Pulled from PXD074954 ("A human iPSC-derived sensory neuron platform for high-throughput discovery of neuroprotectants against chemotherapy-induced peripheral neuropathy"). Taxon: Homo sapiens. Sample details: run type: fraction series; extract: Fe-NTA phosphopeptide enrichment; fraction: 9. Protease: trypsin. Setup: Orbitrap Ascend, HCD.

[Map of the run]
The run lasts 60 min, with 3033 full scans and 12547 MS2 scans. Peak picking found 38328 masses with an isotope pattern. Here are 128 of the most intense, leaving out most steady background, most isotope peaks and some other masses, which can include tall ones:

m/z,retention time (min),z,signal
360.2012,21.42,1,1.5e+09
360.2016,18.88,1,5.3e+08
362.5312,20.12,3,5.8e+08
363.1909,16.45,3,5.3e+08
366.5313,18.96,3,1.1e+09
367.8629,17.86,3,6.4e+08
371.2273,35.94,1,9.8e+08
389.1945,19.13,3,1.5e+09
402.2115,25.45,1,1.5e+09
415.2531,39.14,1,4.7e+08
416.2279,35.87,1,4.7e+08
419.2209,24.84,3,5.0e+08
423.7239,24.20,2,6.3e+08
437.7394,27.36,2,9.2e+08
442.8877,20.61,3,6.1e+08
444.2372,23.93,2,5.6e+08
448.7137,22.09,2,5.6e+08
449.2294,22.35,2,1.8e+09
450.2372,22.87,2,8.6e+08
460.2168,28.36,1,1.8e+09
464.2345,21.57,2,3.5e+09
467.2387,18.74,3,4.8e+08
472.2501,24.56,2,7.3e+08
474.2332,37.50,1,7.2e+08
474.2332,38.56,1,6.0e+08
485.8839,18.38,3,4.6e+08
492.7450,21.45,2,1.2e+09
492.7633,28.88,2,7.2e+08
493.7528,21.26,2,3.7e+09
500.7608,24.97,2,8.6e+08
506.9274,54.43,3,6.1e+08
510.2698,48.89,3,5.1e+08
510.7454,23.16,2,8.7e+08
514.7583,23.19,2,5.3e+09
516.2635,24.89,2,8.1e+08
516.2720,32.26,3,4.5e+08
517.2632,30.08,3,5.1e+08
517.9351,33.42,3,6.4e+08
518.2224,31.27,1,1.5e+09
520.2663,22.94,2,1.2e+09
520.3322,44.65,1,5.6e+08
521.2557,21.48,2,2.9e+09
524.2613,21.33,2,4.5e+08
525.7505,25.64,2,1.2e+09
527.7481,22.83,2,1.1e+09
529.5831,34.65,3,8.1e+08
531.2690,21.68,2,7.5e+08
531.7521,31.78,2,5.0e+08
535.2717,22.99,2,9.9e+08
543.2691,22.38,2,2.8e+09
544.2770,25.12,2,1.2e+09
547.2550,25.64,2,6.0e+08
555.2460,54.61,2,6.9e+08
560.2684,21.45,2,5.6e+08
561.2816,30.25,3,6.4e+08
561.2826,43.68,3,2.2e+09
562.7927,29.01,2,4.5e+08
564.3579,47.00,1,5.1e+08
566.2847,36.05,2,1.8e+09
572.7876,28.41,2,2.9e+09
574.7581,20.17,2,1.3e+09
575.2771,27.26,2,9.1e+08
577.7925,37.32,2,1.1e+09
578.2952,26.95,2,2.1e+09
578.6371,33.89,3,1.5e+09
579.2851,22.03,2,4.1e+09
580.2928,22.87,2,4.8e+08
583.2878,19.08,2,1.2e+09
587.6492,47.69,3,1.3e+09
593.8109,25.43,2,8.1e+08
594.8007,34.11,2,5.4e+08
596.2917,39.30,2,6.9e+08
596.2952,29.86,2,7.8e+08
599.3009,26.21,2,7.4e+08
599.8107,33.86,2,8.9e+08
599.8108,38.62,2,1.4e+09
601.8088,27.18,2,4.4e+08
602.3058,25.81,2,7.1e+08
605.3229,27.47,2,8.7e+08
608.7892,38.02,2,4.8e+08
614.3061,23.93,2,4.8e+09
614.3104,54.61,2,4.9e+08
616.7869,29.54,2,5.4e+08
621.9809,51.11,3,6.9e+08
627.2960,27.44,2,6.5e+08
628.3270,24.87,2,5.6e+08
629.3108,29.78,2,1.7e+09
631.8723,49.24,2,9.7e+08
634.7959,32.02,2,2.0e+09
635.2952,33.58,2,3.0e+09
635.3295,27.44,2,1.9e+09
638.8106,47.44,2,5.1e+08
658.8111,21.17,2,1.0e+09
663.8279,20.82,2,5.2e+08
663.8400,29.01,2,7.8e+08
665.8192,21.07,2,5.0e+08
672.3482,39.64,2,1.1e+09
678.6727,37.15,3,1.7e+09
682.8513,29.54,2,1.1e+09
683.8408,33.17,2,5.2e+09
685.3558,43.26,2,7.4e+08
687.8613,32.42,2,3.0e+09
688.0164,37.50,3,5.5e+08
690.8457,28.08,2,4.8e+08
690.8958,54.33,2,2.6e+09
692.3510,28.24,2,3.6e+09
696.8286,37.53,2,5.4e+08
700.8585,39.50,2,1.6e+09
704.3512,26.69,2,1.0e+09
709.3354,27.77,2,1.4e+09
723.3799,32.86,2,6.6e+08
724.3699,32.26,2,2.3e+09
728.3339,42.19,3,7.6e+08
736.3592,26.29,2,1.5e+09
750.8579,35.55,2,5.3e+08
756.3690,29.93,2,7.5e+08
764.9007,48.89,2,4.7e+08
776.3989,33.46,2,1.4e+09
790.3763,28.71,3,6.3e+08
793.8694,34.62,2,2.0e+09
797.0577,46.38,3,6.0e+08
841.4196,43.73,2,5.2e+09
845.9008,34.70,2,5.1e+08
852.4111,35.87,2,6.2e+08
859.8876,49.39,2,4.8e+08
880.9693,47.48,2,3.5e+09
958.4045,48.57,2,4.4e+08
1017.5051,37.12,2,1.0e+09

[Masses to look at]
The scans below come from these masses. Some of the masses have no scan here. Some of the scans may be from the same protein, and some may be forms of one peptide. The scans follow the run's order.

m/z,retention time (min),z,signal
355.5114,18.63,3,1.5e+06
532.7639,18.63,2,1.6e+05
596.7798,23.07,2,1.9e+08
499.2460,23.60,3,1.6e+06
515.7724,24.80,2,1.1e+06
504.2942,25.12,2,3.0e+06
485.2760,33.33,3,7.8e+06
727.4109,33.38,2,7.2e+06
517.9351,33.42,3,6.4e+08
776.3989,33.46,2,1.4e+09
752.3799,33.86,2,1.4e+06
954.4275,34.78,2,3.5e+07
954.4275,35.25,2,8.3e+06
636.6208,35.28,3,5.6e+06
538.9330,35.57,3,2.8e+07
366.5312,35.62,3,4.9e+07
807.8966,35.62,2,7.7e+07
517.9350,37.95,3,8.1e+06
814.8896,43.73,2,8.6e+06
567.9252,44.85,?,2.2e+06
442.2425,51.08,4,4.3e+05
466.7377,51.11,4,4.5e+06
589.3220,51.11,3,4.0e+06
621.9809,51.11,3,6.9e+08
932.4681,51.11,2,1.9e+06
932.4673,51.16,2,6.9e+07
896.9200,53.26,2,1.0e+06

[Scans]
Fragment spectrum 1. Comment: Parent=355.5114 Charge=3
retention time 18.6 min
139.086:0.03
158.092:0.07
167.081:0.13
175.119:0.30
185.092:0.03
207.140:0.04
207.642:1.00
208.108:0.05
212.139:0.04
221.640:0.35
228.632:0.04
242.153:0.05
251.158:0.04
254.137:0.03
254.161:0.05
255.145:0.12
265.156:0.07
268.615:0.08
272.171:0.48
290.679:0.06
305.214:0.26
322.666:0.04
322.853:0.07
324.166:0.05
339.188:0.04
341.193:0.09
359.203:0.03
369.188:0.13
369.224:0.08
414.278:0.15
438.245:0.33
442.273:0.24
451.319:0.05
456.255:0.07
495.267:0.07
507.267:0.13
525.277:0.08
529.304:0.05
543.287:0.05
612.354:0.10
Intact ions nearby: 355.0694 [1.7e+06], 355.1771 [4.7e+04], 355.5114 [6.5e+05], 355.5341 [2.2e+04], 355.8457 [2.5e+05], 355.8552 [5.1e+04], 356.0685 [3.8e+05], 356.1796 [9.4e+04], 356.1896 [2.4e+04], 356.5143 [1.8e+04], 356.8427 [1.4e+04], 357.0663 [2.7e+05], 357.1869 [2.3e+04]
Ions assigned:
m/z 158.092: y1-NH3
m/z 175.119: y1
m/z 221.640: y4^2+
m/z 254.161: y2-H2O
m/z 255.145: y2-NH3
m/z 272.171: y2
m/z 359.203: y7^2+
m/z 438.245: y9^2+
m/z 442.273: y4
Assignment: (ac)-M(ox)SAFAGLGPR
Certainty: 95%
Source protein: Collagen alpha-1(II) chain (COL2A1, P02458)

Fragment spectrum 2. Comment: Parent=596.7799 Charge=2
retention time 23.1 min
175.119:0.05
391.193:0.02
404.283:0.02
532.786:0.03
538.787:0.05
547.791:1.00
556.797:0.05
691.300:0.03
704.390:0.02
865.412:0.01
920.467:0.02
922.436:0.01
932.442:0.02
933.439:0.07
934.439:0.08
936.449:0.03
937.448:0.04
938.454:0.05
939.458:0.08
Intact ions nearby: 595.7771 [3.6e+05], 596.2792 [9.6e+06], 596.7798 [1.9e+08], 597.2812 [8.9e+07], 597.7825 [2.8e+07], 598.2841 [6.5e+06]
Ions assigned:
m/z 175.119: y1
m/z 391.193: y3
m/z 404.283: b1
m/z 547.791: precursor-H3PO4^2+
m/z 691.300: y7-H3PO4
m/z 704.390: b5-H3PO4
m/z 920.467: b7-H3PO4
Assignment: (tmtpro)-VS(ph)SGSSER
Certainty: 30%
Could also be: (tmtpro)-VSSGS(ph)SER [30%]; (tmtpro)-VSS(ph)GSSER [30%]
Source protein: Cytokine-like nuclear factor N-PAC (GLYR1, Q49A26)

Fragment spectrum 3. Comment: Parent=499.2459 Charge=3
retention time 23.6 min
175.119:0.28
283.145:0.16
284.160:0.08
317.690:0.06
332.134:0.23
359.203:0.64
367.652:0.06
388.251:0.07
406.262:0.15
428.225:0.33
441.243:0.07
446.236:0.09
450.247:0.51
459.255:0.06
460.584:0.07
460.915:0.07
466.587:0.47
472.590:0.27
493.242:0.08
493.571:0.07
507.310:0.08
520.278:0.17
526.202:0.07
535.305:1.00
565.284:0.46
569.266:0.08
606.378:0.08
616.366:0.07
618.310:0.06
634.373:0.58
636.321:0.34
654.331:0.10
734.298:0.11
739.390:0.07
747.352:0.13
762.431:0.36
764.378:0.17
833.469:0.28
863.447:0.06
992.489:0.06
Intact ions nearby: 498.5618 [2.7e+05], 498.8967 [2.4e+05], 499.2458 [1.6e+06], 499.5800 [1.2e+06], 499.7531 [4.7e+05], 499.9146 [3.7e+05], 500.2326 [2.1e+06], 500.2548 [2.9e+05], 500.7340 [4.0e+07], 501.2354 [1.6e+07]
Ions assigned:
m/z 175.119: y1
m/z 283.145: y5-H3PO4^2+
m/z 332.134: y5^2+
m/z 359.203: y3
m/z 367.652: y6^2+
m/z 406.262: b1
m/z 428.225: y4-H3PO4
m/z 466.587: precursor-H3PO4^3+
m/z 493.242: precursor-H2O^3+
m/z 493.571: precursor-NH3^3+
m/z 507.310: a2
m/z 520.278: b7-H3PO4^2+
m/z 526.202: y4
m/z 535.305: b2
m/z 565.284: y5-H3PO4
m/z 569.266: b7^2+
m/z 606.378: a3
m/z 616.366: b3-H2O
m/z 634.373: b3
m/z 636.321: y6-H3PO4
m/z 734.298: y6
m/z 762.431: b4
m/z 764.378: y7-H3PO4
m/z 833.469: b5
m/z 863.447: y8-H3PO4
m/z 992.489: y9-H3PO4
Assignment: (tmtpro)-TEVQAHS(ph)PSR
Certainty: 99%
Source protein: Microtubule-associated protein 2 (MAP2, P11137)

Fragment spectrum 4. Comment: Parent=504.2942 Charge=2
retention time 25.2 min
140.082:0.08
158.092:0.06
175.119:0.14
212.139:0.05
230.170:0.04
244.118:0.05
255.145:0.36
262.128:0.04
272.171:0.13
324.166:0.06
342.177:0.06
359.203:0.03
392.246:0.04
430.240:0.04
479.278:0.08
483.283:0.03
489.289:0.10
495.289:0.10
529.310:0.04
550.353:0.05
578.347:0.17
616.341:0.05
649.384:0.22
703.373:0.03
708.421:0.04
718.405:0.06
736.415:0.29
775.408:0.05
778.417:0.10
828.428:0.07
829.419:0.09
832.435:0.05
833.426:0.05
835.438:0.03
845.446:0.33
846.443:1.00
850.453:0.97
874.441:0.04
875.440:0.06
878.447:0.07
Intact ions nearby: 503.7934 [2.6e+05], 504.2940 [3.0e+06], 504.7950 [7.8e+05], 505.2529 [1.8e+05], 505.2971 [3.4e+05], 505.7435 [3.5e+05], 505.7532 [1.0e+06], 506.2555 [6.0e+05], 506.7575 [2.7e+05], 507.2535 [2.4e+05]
Ions assigned:
m/z 158.092: y1-NH3
m/z 175.119: y1
m/z 255.145: y2-NH3
m/z 272.171: y2
m/z 342.177: y3-NH3
m/z 359.203: y3
m/z 392.246: b1
m/z 430.240: y4
m/z 479.278: b2
m/z 495.289: precursor-H2O^2+
m/z 529.310: y5
m/z 550.353: a3
m/z 578.347: b3
m/z 616.341: y6
m/z 649.384: b4
m/z 708.421: a5
m/z 718.405: b5-H2O
m/z 736.415: b5
Assignment: (tmtpro)-SSVASPR
Certainty: 99%
Source protein: Microtubule-associated protein 2 (MAP2, P11137)

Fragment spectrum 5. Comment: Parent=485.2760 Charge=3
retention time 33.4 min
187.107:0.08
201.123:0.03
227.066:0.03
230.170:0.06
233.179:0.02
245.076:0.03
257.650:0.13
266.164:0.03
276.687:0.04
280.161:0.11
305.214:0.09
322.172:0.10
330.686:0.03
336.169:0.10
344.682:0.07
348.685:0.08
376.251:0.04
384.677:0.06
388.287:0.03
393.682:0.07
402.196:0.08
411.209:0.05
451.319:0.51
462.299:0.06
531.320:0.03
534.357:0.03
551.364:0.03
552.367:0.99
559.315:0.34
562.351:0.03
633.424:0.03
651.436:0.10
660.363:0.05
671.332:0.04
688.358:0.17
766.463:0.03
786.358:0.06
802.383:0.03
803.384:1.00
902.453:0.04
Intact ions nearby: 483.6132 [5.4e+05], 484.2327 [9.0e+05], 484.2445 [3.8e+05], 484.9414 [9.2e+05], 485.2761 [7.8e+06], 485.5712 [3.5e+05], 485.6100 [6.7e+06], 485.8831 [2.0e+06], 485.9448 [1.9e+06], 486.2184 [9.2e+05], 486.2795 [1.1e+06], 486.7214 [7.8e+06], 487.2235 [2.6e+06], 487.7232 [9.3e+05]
Ions assigned:
m/z 201.123: int(VT)
m/z 227.066: int(ED-H2O)
m/z 245.076: int(ED)
m/z 276.687: y2^2+
m/z 305.214: cleaved tag
m/z 376.251: b1
m/z 451.319: y1
m/z 531.320: a3
m/z 534.357: y2-H2O
m/z 552.367: y2
m/z 559.315: b3
m/z 633.424: y3-H2O
m/z 651.436: y3
m/z 660.363: a4
m/z 671.332: b4-NH3
m/z 688.358: b4
m/z 766.463: y4
m/z 786.358: b5-NH3
m/z 803.384: b5
m/z 902.453: b6
Assignment: (tmtpro)-AS(-h2o)NEDVTK(tmtpro)
Certainty: 85%
Source protein: PC4 and SFRS1-interacting protein (PSIP1, O75475)

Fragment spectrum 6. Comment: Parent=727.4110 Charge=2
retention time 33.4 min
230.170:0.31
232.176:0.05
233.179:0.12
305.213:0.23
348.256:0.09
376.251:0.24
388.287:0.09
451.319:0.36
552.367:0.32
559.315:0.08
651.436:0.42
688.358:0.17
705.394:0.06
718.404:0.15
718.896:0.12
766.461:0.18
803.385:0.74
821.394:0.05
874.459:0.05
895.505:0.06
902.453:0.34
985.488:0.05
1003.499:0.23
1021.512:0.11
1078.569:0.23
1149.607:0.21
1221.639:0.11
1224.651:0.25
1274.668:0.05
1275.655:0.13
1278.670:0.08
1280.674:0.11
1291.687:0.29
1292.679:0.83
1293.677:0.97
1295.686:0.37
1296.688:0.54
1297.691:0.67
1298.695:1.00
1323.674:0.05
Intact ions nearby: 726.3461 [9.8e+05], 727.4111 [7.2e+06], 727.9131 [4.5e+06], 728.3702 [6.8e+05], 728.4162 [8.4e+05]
The same neutral mass as scan 5, in a different charge state and at about the same time. Shared peaks include that scan's b3, b4, b5, b6, y1, y2, y3 and y4.
Ions assigned:
m/z 305.213: cleaved tag
m/z 348.256: a1
m/z 376.251: b1
m/z 451.319: y1
m/z 552.367: y2
m/z 559.315: b3
m/z 651.436: y3
m/z 688.358: b4
m/z 718.404: precursor-H2O^2+
m/z 718.896: precursor-NH3^2+
m/z 766.461: y4
m/z 803.385: b5
m/z 874.459: a6
m/z 895.505: y5
m/z 902.453: b6
m/z 985.488: b7-H2O
m/z 1003.499: b7
m/z 1078.569: y7
Assignment: (tmtpro)-AS(-h2o)NEDVTK(tmtpro)
Certainty: 90%
Source protein: PC4 and SFRS1-interacting protein (PSIP1, O75475)

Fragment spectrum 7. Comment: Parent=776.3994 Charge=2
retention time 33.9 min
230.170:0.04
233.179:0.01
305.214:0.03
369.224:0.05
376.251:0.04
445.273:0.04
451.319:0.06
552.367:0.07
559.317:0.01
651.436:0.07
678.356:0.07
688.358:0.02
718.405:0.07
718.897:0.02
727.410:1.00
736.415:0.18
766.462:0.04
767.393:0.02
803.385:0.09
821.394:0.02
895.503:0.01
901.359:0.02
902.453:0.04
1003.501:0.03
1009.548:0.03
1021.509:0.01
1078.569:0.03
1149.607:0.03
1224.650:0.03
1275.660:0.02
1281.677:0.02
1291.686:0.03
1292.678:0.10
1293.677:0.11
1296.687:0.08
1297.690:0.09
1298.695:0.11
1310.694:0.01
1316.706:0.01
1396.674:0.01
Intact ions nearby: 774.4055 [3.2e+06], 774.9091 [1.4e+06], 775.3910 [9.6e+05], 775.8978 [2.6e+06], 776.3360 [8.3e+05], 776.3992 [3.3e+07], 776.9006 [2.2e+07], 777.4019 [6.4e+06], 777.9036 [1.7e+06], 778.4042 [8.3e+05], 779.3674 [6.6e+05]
Compared with scan 6, the neutral mass is about 97.98 Da heavier. The peaks in common include scan 6's b1, y1, y2, y3, y4 and y5. Moved by the same mass: that scan's b5 to 901.359.
Ions assigned:
m/z 305.214: cleaved tag
m/z 376.251: b1
m/z 445.273: b2-H3PO4
m/z 451.319: y1
m/z 552.367: y2
m/z 559.317: b3-H3PO4
m/z 651.436: y3
m/z 688.358: b4-H3PO4
m/z 727.410: precursor-H3PO4^2+
m/z 766.462: y4
m/z 767.393: precursor-H2O^2+
m/z 803.385: b5-H3PO4
m/z 895.503: y5
m/z 901.359: b5
m/z 902.453: b6-H3PO4
m/z 1003.501: b7-H3PO4
m/z 1009.548: y6
m/z 1078.569: y7-H3PO4
Assignment: (tmtpro)-AS(ph)NEDVTK(tmtpro)
Certainty: 99%
Source protein: PC4 and SFRS1-interacting protein (PSIP1, O75475)

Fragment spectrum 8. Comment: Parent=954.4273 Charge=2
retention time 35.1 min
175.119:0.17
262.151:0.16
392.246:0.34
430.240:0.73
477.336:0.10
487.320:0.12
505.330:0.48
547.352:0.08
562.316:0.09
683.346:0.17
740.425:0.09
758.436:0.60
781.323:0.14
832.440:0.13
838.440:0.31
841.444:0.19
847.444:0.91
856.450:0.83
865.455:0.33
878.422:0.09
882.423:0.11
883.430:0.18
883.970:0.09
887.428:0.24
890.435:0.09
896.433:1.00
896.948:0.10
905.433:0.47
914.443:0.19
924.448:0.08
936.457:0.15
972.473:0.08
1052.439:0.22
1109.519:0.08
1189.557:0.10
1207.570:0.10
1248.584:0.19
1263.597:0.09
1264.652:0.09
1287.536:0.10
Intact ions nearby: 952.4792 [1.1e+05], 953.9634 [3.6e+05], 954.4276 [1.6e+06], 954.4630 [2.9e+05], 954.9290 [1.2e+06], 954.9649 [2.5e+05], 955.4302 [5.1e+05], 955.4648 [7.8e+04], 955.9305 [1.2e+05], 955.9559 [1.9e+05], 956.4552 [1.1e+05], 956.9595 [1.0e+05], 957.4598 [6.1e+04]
Ions assigned:
m/z 175.119: y1
m/z 262.151: y2
m/z 392.246: b1
m/z 430.240: y4
m/z 477.336: a2
m/z 487.320: b2-H2O
m/z 505.330: b2
m/z 683.346: y7-H3PO4
m/z 758.436: b5-H3PO4
m/z 781.323: y7
m/z 905.433: precursor-H3PO4^2+
m/z 1052.439: y10
m/z 1109.519: b8-H2O
Assignment: (tmtpro)-SLPSS(ph)PSSPSS(ph)PASR
Certainty: 75%
Could also be: (tmtpro)-SLPS(ph)SPSSPSS(ph)PASR [15%]
Source protein: Synphilin-1 (SNCAIP, Q9Y6H5)

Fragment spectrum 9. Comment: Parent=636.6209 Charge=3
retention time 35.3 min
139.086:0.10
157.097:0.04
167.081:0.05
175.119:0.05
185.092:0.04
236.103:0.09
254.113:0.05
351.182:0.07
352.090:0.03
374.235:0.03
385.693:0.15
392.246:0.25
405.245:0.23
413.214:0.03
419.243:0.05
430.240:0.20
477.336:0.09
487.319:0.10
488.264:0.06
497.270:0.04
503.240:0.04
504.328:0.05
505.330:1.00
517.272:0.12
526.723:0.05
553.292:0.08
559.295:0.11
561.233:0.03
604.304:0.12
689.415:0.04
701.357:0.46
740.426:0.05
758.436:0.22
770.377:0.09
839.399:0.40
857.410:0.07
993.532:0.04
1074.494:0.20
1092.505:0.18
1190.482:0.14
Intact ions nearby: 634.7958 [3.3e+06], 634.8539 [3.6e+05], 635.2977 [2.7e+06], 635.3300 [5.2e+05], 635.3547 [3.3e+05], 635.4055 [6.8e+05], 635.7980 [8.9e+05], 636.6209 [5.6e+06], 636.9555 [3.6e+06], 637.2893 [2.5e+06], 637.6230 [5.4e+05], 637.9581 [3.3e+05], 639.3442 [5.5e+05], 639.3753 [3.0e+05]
Ions assigned:
m/z 157.097: int(PS-CO)
m/z 167.081: int(PS-H2O)
m/z 175.119: y1
m/z 185.092: int(PS)
m/z 351.182: y7^2+
m/z 352.090: int(PSS(ph))
m/z 385.693: y8-H3PO4^2+
m/z 392.246: b1
m/z 413.214: y4-NH3
m/z 430.240: y4
m/z 477.336: a2
m/z 487.319: b2-H2O
m/z 505.330: b2
m/z 517.272: y5
m/z 526.723: y10^2+
m/z 561.233: y11-H3PO4^2+
m/z 604.304: y6
m/z 689.415: b4
m/z 701.357: y7
m/z 758.436: b5-H3PO4
m/z 770.377: y8-H3PO4
m/z 857.410: y9-H3PO4
Assignment: (tmtpro)-SLPSS(ph)PSS(ph)PSSPASR
Certainty: 98%
Source protein: Synphilin-1 (SNCAIP, Q9Y6H5)

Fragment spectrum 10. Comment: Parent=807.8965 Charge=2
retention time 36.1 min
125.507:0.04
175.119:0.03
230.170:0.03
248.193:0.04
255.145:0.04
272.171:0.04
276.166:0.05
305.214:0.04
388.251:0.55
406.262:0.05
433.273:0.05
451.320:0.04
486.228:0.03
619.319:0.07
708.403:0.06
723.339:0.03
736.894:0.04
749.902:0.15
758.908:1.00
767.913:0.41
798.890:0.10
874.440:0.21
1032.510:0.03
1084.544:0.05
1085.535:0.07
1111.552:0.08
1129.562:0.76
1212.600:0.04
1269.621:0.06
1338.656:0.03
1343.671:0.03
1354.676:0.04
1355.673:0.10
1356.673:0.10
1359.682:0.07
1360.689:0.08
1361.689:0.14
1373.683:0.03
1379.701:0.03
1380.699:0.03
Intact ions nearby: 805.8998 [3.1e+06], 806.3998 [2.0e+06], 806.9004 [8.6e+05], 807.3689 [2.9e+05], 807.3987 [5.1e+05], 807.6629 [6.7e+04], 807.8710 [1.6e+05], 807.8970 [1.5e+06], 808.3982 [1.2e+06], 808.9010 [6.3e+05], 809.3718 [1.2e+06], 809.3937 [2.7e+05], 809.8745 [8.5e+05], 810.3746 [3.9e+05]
Ions assigned:
m/z 175.119: y1
m/z 255.145: y2-NH3
m/z 272.171: y2
m/z 305.214: cleaved tag
m/z 486.228: b1
m/z 619.319: y5
m/z 723.339: b4-H2O
m/z 758.908: precursor-H3PO4^2+
m/z 798.890: precursor-H2O^2+
m/z 874.440: y8
m/z 1032.510: y10
m/z 1111.552: y11-H2O
m/z 1129.562: y11
Assignment: (tmtpro)-T(ph)PGTPGTPSYPR
Certainty: 99%
Source protein: Microtubule-associated protein 2 (MAP2, P11137)

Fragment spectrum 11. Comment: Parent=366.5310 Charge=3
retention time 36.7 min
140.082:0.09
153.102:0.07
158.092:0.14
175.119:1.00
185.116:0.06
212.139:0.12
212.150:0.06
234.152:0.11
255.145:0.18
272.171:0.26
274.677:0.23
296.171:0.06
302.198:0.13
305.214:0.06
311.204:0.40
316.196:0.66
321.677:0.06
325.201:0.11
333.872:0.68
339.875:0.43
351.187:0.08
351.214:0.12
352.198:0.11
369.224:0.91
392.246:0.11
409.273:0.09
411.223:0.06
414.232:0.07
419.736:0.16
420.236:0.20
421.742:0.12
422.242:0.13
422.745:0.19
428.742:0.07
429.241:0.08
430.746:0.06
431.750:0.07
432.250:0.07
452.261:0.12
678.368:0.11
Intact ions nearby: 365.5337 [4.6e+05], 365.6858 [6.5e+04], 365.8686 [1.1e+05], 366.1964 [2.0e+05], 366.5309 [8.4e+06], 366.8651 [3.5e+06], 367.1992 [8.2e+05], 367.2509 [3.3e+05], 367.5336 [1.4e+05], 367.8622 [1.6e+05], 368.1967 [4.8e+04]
Ions assigned: no assignments
Assignment: unassigned

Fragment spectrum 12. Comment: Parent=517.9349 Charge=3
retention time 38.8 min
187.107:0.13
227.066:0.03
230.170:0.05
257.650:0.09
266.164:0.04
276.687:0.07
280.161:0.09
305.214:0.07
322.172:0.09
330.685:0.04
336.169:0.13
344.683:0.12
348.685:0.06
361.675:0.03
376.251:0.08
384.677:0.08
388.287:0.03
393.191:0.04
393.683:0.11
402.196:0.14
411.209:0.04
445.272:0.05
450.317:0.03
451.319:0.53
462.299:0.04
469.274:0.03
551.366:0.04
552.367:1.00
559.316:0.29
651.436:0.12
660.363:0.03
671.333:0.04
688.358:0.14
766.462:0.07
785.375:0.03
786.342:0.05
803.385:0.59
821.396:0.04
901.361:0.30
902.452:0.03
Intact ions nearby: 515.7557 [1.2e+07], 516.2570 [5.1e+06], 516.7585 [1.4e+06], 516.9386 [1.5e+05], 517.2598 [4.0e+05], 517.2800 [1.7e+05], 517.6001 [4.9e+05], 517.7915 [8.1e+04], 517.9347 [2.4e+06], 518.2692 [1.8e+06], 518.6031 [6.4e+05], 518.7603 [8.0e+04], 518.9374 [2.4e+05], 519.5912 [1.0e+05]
Same neutral mass as scan 7, in a different charge state, but 5 min later. Recurring here: that scan's b1, b5, y1, y2, y3 and y4.
Ions assigned:
m/z 276.687: y2^2+
m/z 305.214: cleaved tag
m/z 376.251: b1
m/z 445.272: b2-H3PO4
m/z 451.319: y1
m/z 552.367: y2
m/z 559.316: b3-H3PO4
m/z 651.436: y3
m/z 688.358: b4-H3PO4
m/z 766.462: y4
m/z 786.342: b4
m/z 803.385: b5-H3PO4
m/z 901.361: b5
m/z 902.452: b6-H3PO4
Assignment: (tmtpro)-AS(ph)NEDVTK(tmtpro)
Certainty: 99%
Source protein: PC4 and SFRS1-interacting protein (PSIP1, O75475)

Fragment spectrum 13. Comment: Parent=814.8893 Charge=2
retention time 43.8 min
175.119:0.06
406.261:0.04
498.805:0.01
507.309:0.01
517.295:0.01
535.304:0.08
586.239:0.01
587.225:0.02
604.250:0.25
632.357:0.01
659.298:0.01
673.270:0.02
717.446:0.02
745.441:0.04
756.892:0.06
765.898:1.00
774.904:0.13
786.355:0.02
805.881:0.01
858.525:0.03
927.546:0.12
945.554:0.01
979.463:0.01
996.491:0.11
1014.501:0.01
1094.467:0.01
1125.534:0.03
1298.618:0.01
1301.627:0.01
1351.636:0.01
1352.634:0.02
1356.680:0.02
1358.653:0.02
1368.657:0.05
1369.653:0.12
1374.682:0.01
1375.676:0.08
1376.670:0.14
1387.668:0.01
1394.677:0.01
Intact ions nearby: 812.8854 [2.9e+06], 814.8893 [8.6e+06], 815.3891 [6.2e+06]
Ions assigned:
m/z 175.119: y1
m/z 406.261: b1
m/z 507.309: a2
m/z 517.295: b2-H2O
m/z 535.304: b2
m/z 586.239: y5-H2O
m/z 587.225: y5-NH3
m/z 604.250: y5
m/z 632.357: b3
m/z 673.270: y6-H3PO4
m/z 717.446: a4
m/z 745.441: b4
m/z 765.898: precursor-H3PO4^2+
m/z 786.355: y7-H3PO4
m/z 805.881: precursor-H2O^2+
m/z 858.525: b5
m/z 927.546: b6-H3PO4
m/z 996.491: y9-H3PO4
m/z 1094.467: y9
m/z 1125.534: y10-H3PO4
m/z 1356.680: b10-H3PO4
Assignment: (tmtpro)-TEPLIS(ph)PGC(cam)DR
Certainty: 99%
Source protein: Consortin (CNST, Q6PJW8)

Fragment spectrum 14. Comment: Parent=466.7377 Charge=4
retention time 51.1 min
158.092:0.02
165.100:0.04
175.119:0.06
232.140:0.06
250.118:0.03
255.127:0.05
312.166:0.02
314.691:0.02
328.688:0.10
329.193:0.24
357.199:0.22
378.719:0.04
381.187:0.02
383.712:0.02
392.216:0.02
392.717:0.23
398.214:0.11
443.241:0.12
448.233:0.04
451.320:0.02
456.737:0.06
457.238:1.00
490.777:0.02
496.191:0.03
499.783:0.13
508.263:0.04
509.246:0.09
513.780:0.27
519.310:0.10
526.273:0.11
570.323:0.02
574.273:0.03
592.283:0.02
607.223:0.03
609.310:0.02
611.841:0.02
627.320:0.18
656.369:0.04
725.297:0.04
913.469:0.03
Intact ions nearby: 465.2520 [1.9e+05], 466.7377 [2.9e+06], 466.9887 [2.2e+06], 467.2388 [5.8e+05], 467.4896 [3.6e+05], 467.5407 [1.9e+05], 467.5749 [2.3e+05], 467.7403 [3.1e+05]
Ions assigned:
m/z 158.092: y1-NH3
m/z 165.100: y3^2+
m/z 175.119: y1
m/z 232.140: y2
m/z 312.166: y3-NH3
m/z 328.688: b3^2+
m/z 329.193: y3
m/z 357.199: b4^2+
m/z 383.712: b5-H2O^2+
m/z 392.717: b5^2+
m/z 398.214: y4-H3PO4
m/z 448.233: b6-H2O^2+
m/z 457.238: b6^2+
m/z 496.191: y4
m/z 513.780: b7^2+
m/z 519.310: b2
m/z 526.273: y5-H3PO4
m/z 570.323: b8^2+
m/z 607.223: y5-NH3
m/z 611.841: b9-H2O^2+
m/z 627.320: y6-H3PO4
m/z 656.369: b3
m/z 725.297: y6
m/z 913.469: b6
Assignment: (tmtpro)-VDHGAEIITQS(ph)PGR
Certainty: 99%
Source protein: Microtubule-associated protein 2 (MAP2, P11137)

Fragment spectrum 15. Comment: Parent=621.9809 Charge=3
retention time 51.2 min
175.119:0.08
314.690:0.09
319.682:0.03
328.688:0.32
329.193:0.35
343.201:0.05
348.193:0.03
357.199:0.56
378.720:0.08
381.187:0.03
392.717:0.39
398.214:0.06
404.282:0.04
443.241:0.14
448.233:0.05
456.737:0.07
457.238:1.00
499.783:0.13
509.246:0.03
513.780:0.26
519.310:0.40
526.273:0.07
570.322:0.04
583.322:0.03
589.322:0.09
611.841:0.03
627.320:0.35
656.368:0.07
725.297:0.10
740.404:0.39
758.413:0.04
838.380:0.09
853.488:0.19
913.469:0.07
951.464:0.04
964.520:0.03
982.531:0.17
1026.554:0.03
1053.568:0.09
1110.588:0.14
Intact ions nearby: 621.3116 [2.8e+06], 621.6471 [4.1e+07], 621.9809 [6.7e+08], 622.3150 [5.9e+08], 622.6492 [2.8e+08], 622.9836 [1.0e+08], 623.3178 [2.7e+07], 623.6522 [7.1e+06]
Same neutral mass as scan 14, at another charge and at about the same time. The peaks in common include that scan's b5^2+, b6, b6^2+, b7^2+, b8^2+, y1, y3 and y6.
Ions assigned:
m/z 175.119: y1
m/z 319.682: b3-H2O^2+
m/z 328.688: b3^2+
m/z 329.193: y3
m/z 348.193: b4-H2O^2+
m/z 357.199: b4^2+
m/z 392.717: b5^2+
m/z 398.214: y4-H3PO4
m/z 404.282: b1
m/z 448.233: b6-H2O^2+
m/z 457.238: b6^2+
m/z 513.780: b7^2+
m/z 519.310: b2
m/z 526.273: y5-H3PO4
m/z 570.322: b8^2+
m/z 589.322: precursor-H3PO4^3+
m/z 611.841: b9-H2O^2+
m/z 627.320: y6-H3PO4
m/z 656.368: b3
m/z 725.297: y6
m/z 740.404: y7-H3PO4
m/z 838.380: y7
m/z 853.488: y8-H3PO4
m/z 913.469: b6
m/z 951.464: y8
m/z 982.531: y9-H3PO4
m/z 1026.554: b7
m/z 1053.568: y10-H3PO4
m/z 1110.588: y11-H3PO4
Assignment: (tmtpro)-VDHGAEIITQS(ph)PGR
Certainty: 95%
Source protein: Microtubule-associated protein 2 (MAP2, P11137)

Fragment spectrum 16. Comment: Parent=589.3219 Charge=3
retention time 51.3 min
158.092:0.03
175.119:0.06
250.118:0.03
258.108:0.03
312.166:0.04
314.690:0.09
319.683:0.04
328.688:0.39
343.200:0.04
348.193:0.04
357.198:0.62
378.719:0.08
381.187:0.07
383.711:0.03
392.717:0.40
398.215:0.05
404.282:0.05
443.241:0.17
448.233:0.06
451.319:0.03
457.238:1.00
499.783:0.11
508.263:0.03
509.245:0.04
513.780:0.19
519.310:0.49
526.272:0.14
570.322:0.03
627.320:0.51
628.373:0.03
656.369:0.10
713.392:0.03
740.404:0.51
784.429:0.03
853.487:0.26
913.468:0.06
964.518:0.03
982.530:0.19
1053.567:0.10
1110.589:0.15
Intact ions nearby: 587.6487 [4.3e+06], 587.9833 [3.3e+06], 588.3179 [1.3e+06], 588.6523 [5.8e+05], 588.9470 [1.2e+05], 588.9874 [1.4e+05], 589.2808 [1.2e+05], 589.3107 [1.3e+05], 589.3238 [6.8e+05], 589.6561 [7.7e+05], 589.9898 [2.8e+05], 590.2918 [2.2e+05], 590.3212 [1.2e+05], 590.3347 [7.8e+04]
Against scan 15, this peptide measures about 97.98 Da lighter. Recurring here: that scan's b3^2+, b4^2+, b5^2+, b6, b6^2+, b7^2+, b8^2+ and y1. Shifted by that mass: that scan's y6 to 627.320, y7 to 740.404, y8 to 853.487.
Ions assigned:
m/z 158.092: y1-NH3
m/z 175.119: y1
m/z 258.108: int(GAE)
m/z 312.166: y3-NH3
m/z 319.683: b3-H2O^2+
m/z 328.688: b3^2+
m/z 348.193: b4-H2O^2+
m/z 357.198: b4^2+
m/z 381.187: y4-NH3
m/z 383.711: b5-H2O^2+
m/z 392.717: b5^2+
m/z 398.215: y4
m/z 404.282: b1
m/z 448.233: b6-H2O^2+
m/z 457.238: b6^2+
m/z 508.263: y5-H2O
m/z 509.245: y5-NH3
m/z 513.780: b7^2+
m/z 519.310: b2
m/z 526.272: y5
m/z 570.322: b8^2+
m/z 627.320: y6
m/z 628.373: a3
m/z 656.369: b3
m/z 713.392: b4
m/z 740.404: y7
m/z 784.429: b5
m/z 853.487: y8
m/z 913.468: b6
m/z 964.518: y9-H2O
m/z 982.530: y9
m/z 1053.567: y10
m/z 1110.589: y11
Assignment: (tmtpro)-VDHGAEIITQS(-h2o)PGR
Certainty: 90%
Source protein: Microtubule-associated protein 2 (MAP2, P11137)

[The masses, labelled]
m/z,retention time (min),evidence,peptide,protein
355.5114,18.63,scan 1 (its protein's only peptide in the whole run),(ac)-M(ox)SAFAGLGPR,COL2A1 (rests on one peptide)
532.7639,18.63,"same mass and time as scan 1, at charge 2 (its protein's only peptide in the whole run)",(ac)-M(ox)SAFAGLGPR,COL2A1 (rests on one peptide)
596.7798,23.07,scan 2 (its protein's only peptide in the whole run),(tmtpro)-VS(ph)SGSSER (site uncertain),GLYR1 (rests on one peptide)
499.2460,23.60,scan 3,(tmtpro)-TEVQAHS(ph)PSR,MAP2
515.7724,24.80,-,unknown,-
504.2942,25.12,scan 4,(tmtpro)-SSVASPR,MAP2
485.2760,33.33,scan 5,(tmtpro)-AS(-h2o)NEDVTK(tmtpro),PSIP1
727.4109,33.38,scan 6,(tmtpro)-AS(-h2o)NEDVTK(tmtpro),PSIP1
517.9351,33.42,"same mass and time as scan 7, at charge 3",(tmtpro)-AS(ph)NEDVTK(tmtpro),PSIP1
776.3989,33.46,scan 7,(tmtpro)-AS(ph)NEDVTK(tmtpro),PSIP1
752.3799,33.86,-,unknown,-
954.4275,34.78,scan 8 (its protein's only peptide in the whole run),(tmtpro)-SLPSS(ph)PSSPSS(ph)PASR (site uncertain),SNCAIP (rests on one peptide)
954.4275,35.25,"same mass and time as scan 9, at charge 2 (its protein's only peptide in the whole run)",(tmtpro)-SLPSS(ph)PSS(ph)PSSPASR,SNCAIP (rests on one peptide)
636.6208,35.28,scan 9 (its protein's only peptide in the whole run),(tmtpro)-SLPSS(ph)PSS(ph)PSSPASR,SNCAIP (rests on one peptide)
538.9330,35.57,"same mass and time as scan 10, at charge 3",(tmtpro)-T(ph)PGTPGTPSYPR,MAP2
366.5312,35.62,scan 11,unknown,-
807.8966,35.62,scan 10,(tmtpro)-T(ph)PGTPGTPSYPR,MAP2
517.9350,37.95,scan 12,(tmtpro)-AS(ph)NEDVTK(tmtpro),PSIP1
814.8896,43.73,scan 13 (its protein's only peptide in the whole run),(tmtpro)-TEPLIS(ph)PGC(cam)DR,CNST (rests on one peptide)
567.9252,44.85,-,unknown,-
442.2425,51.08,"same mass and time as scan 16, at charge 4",(tmtpro)-VDHGAEIITQS(-h2o)PGR,MAP2
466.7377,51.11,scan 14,(tmtpro)-VDHGAEIITQS(ph)PGR,MAP2
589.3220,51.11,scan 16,(tmtpro)-VDHGAEIITQS(-h2o)PGR,MAP2
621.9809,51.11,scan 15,(tmtpro)-VDHGAEIITQS(ph)PGR,MAP2
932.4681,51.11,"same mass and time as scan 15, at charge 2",(tmtpro)-VDHGAEIITQS(ph)PGR,MAP2
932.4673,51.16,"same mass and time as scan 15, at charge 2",(tmtpro)-VDHGAEIITQS(ph)PGR,MAP2
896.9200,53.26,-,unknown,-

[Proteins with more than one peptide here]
- Scans 3, 4, 10, 14, 15 and 16: 4 peptides of Microtubule-associated protein 2 (MAP2, P11137). These scans cover residues 1474-1483, 1613-1624 and 1772-1792 of its 1827 residues.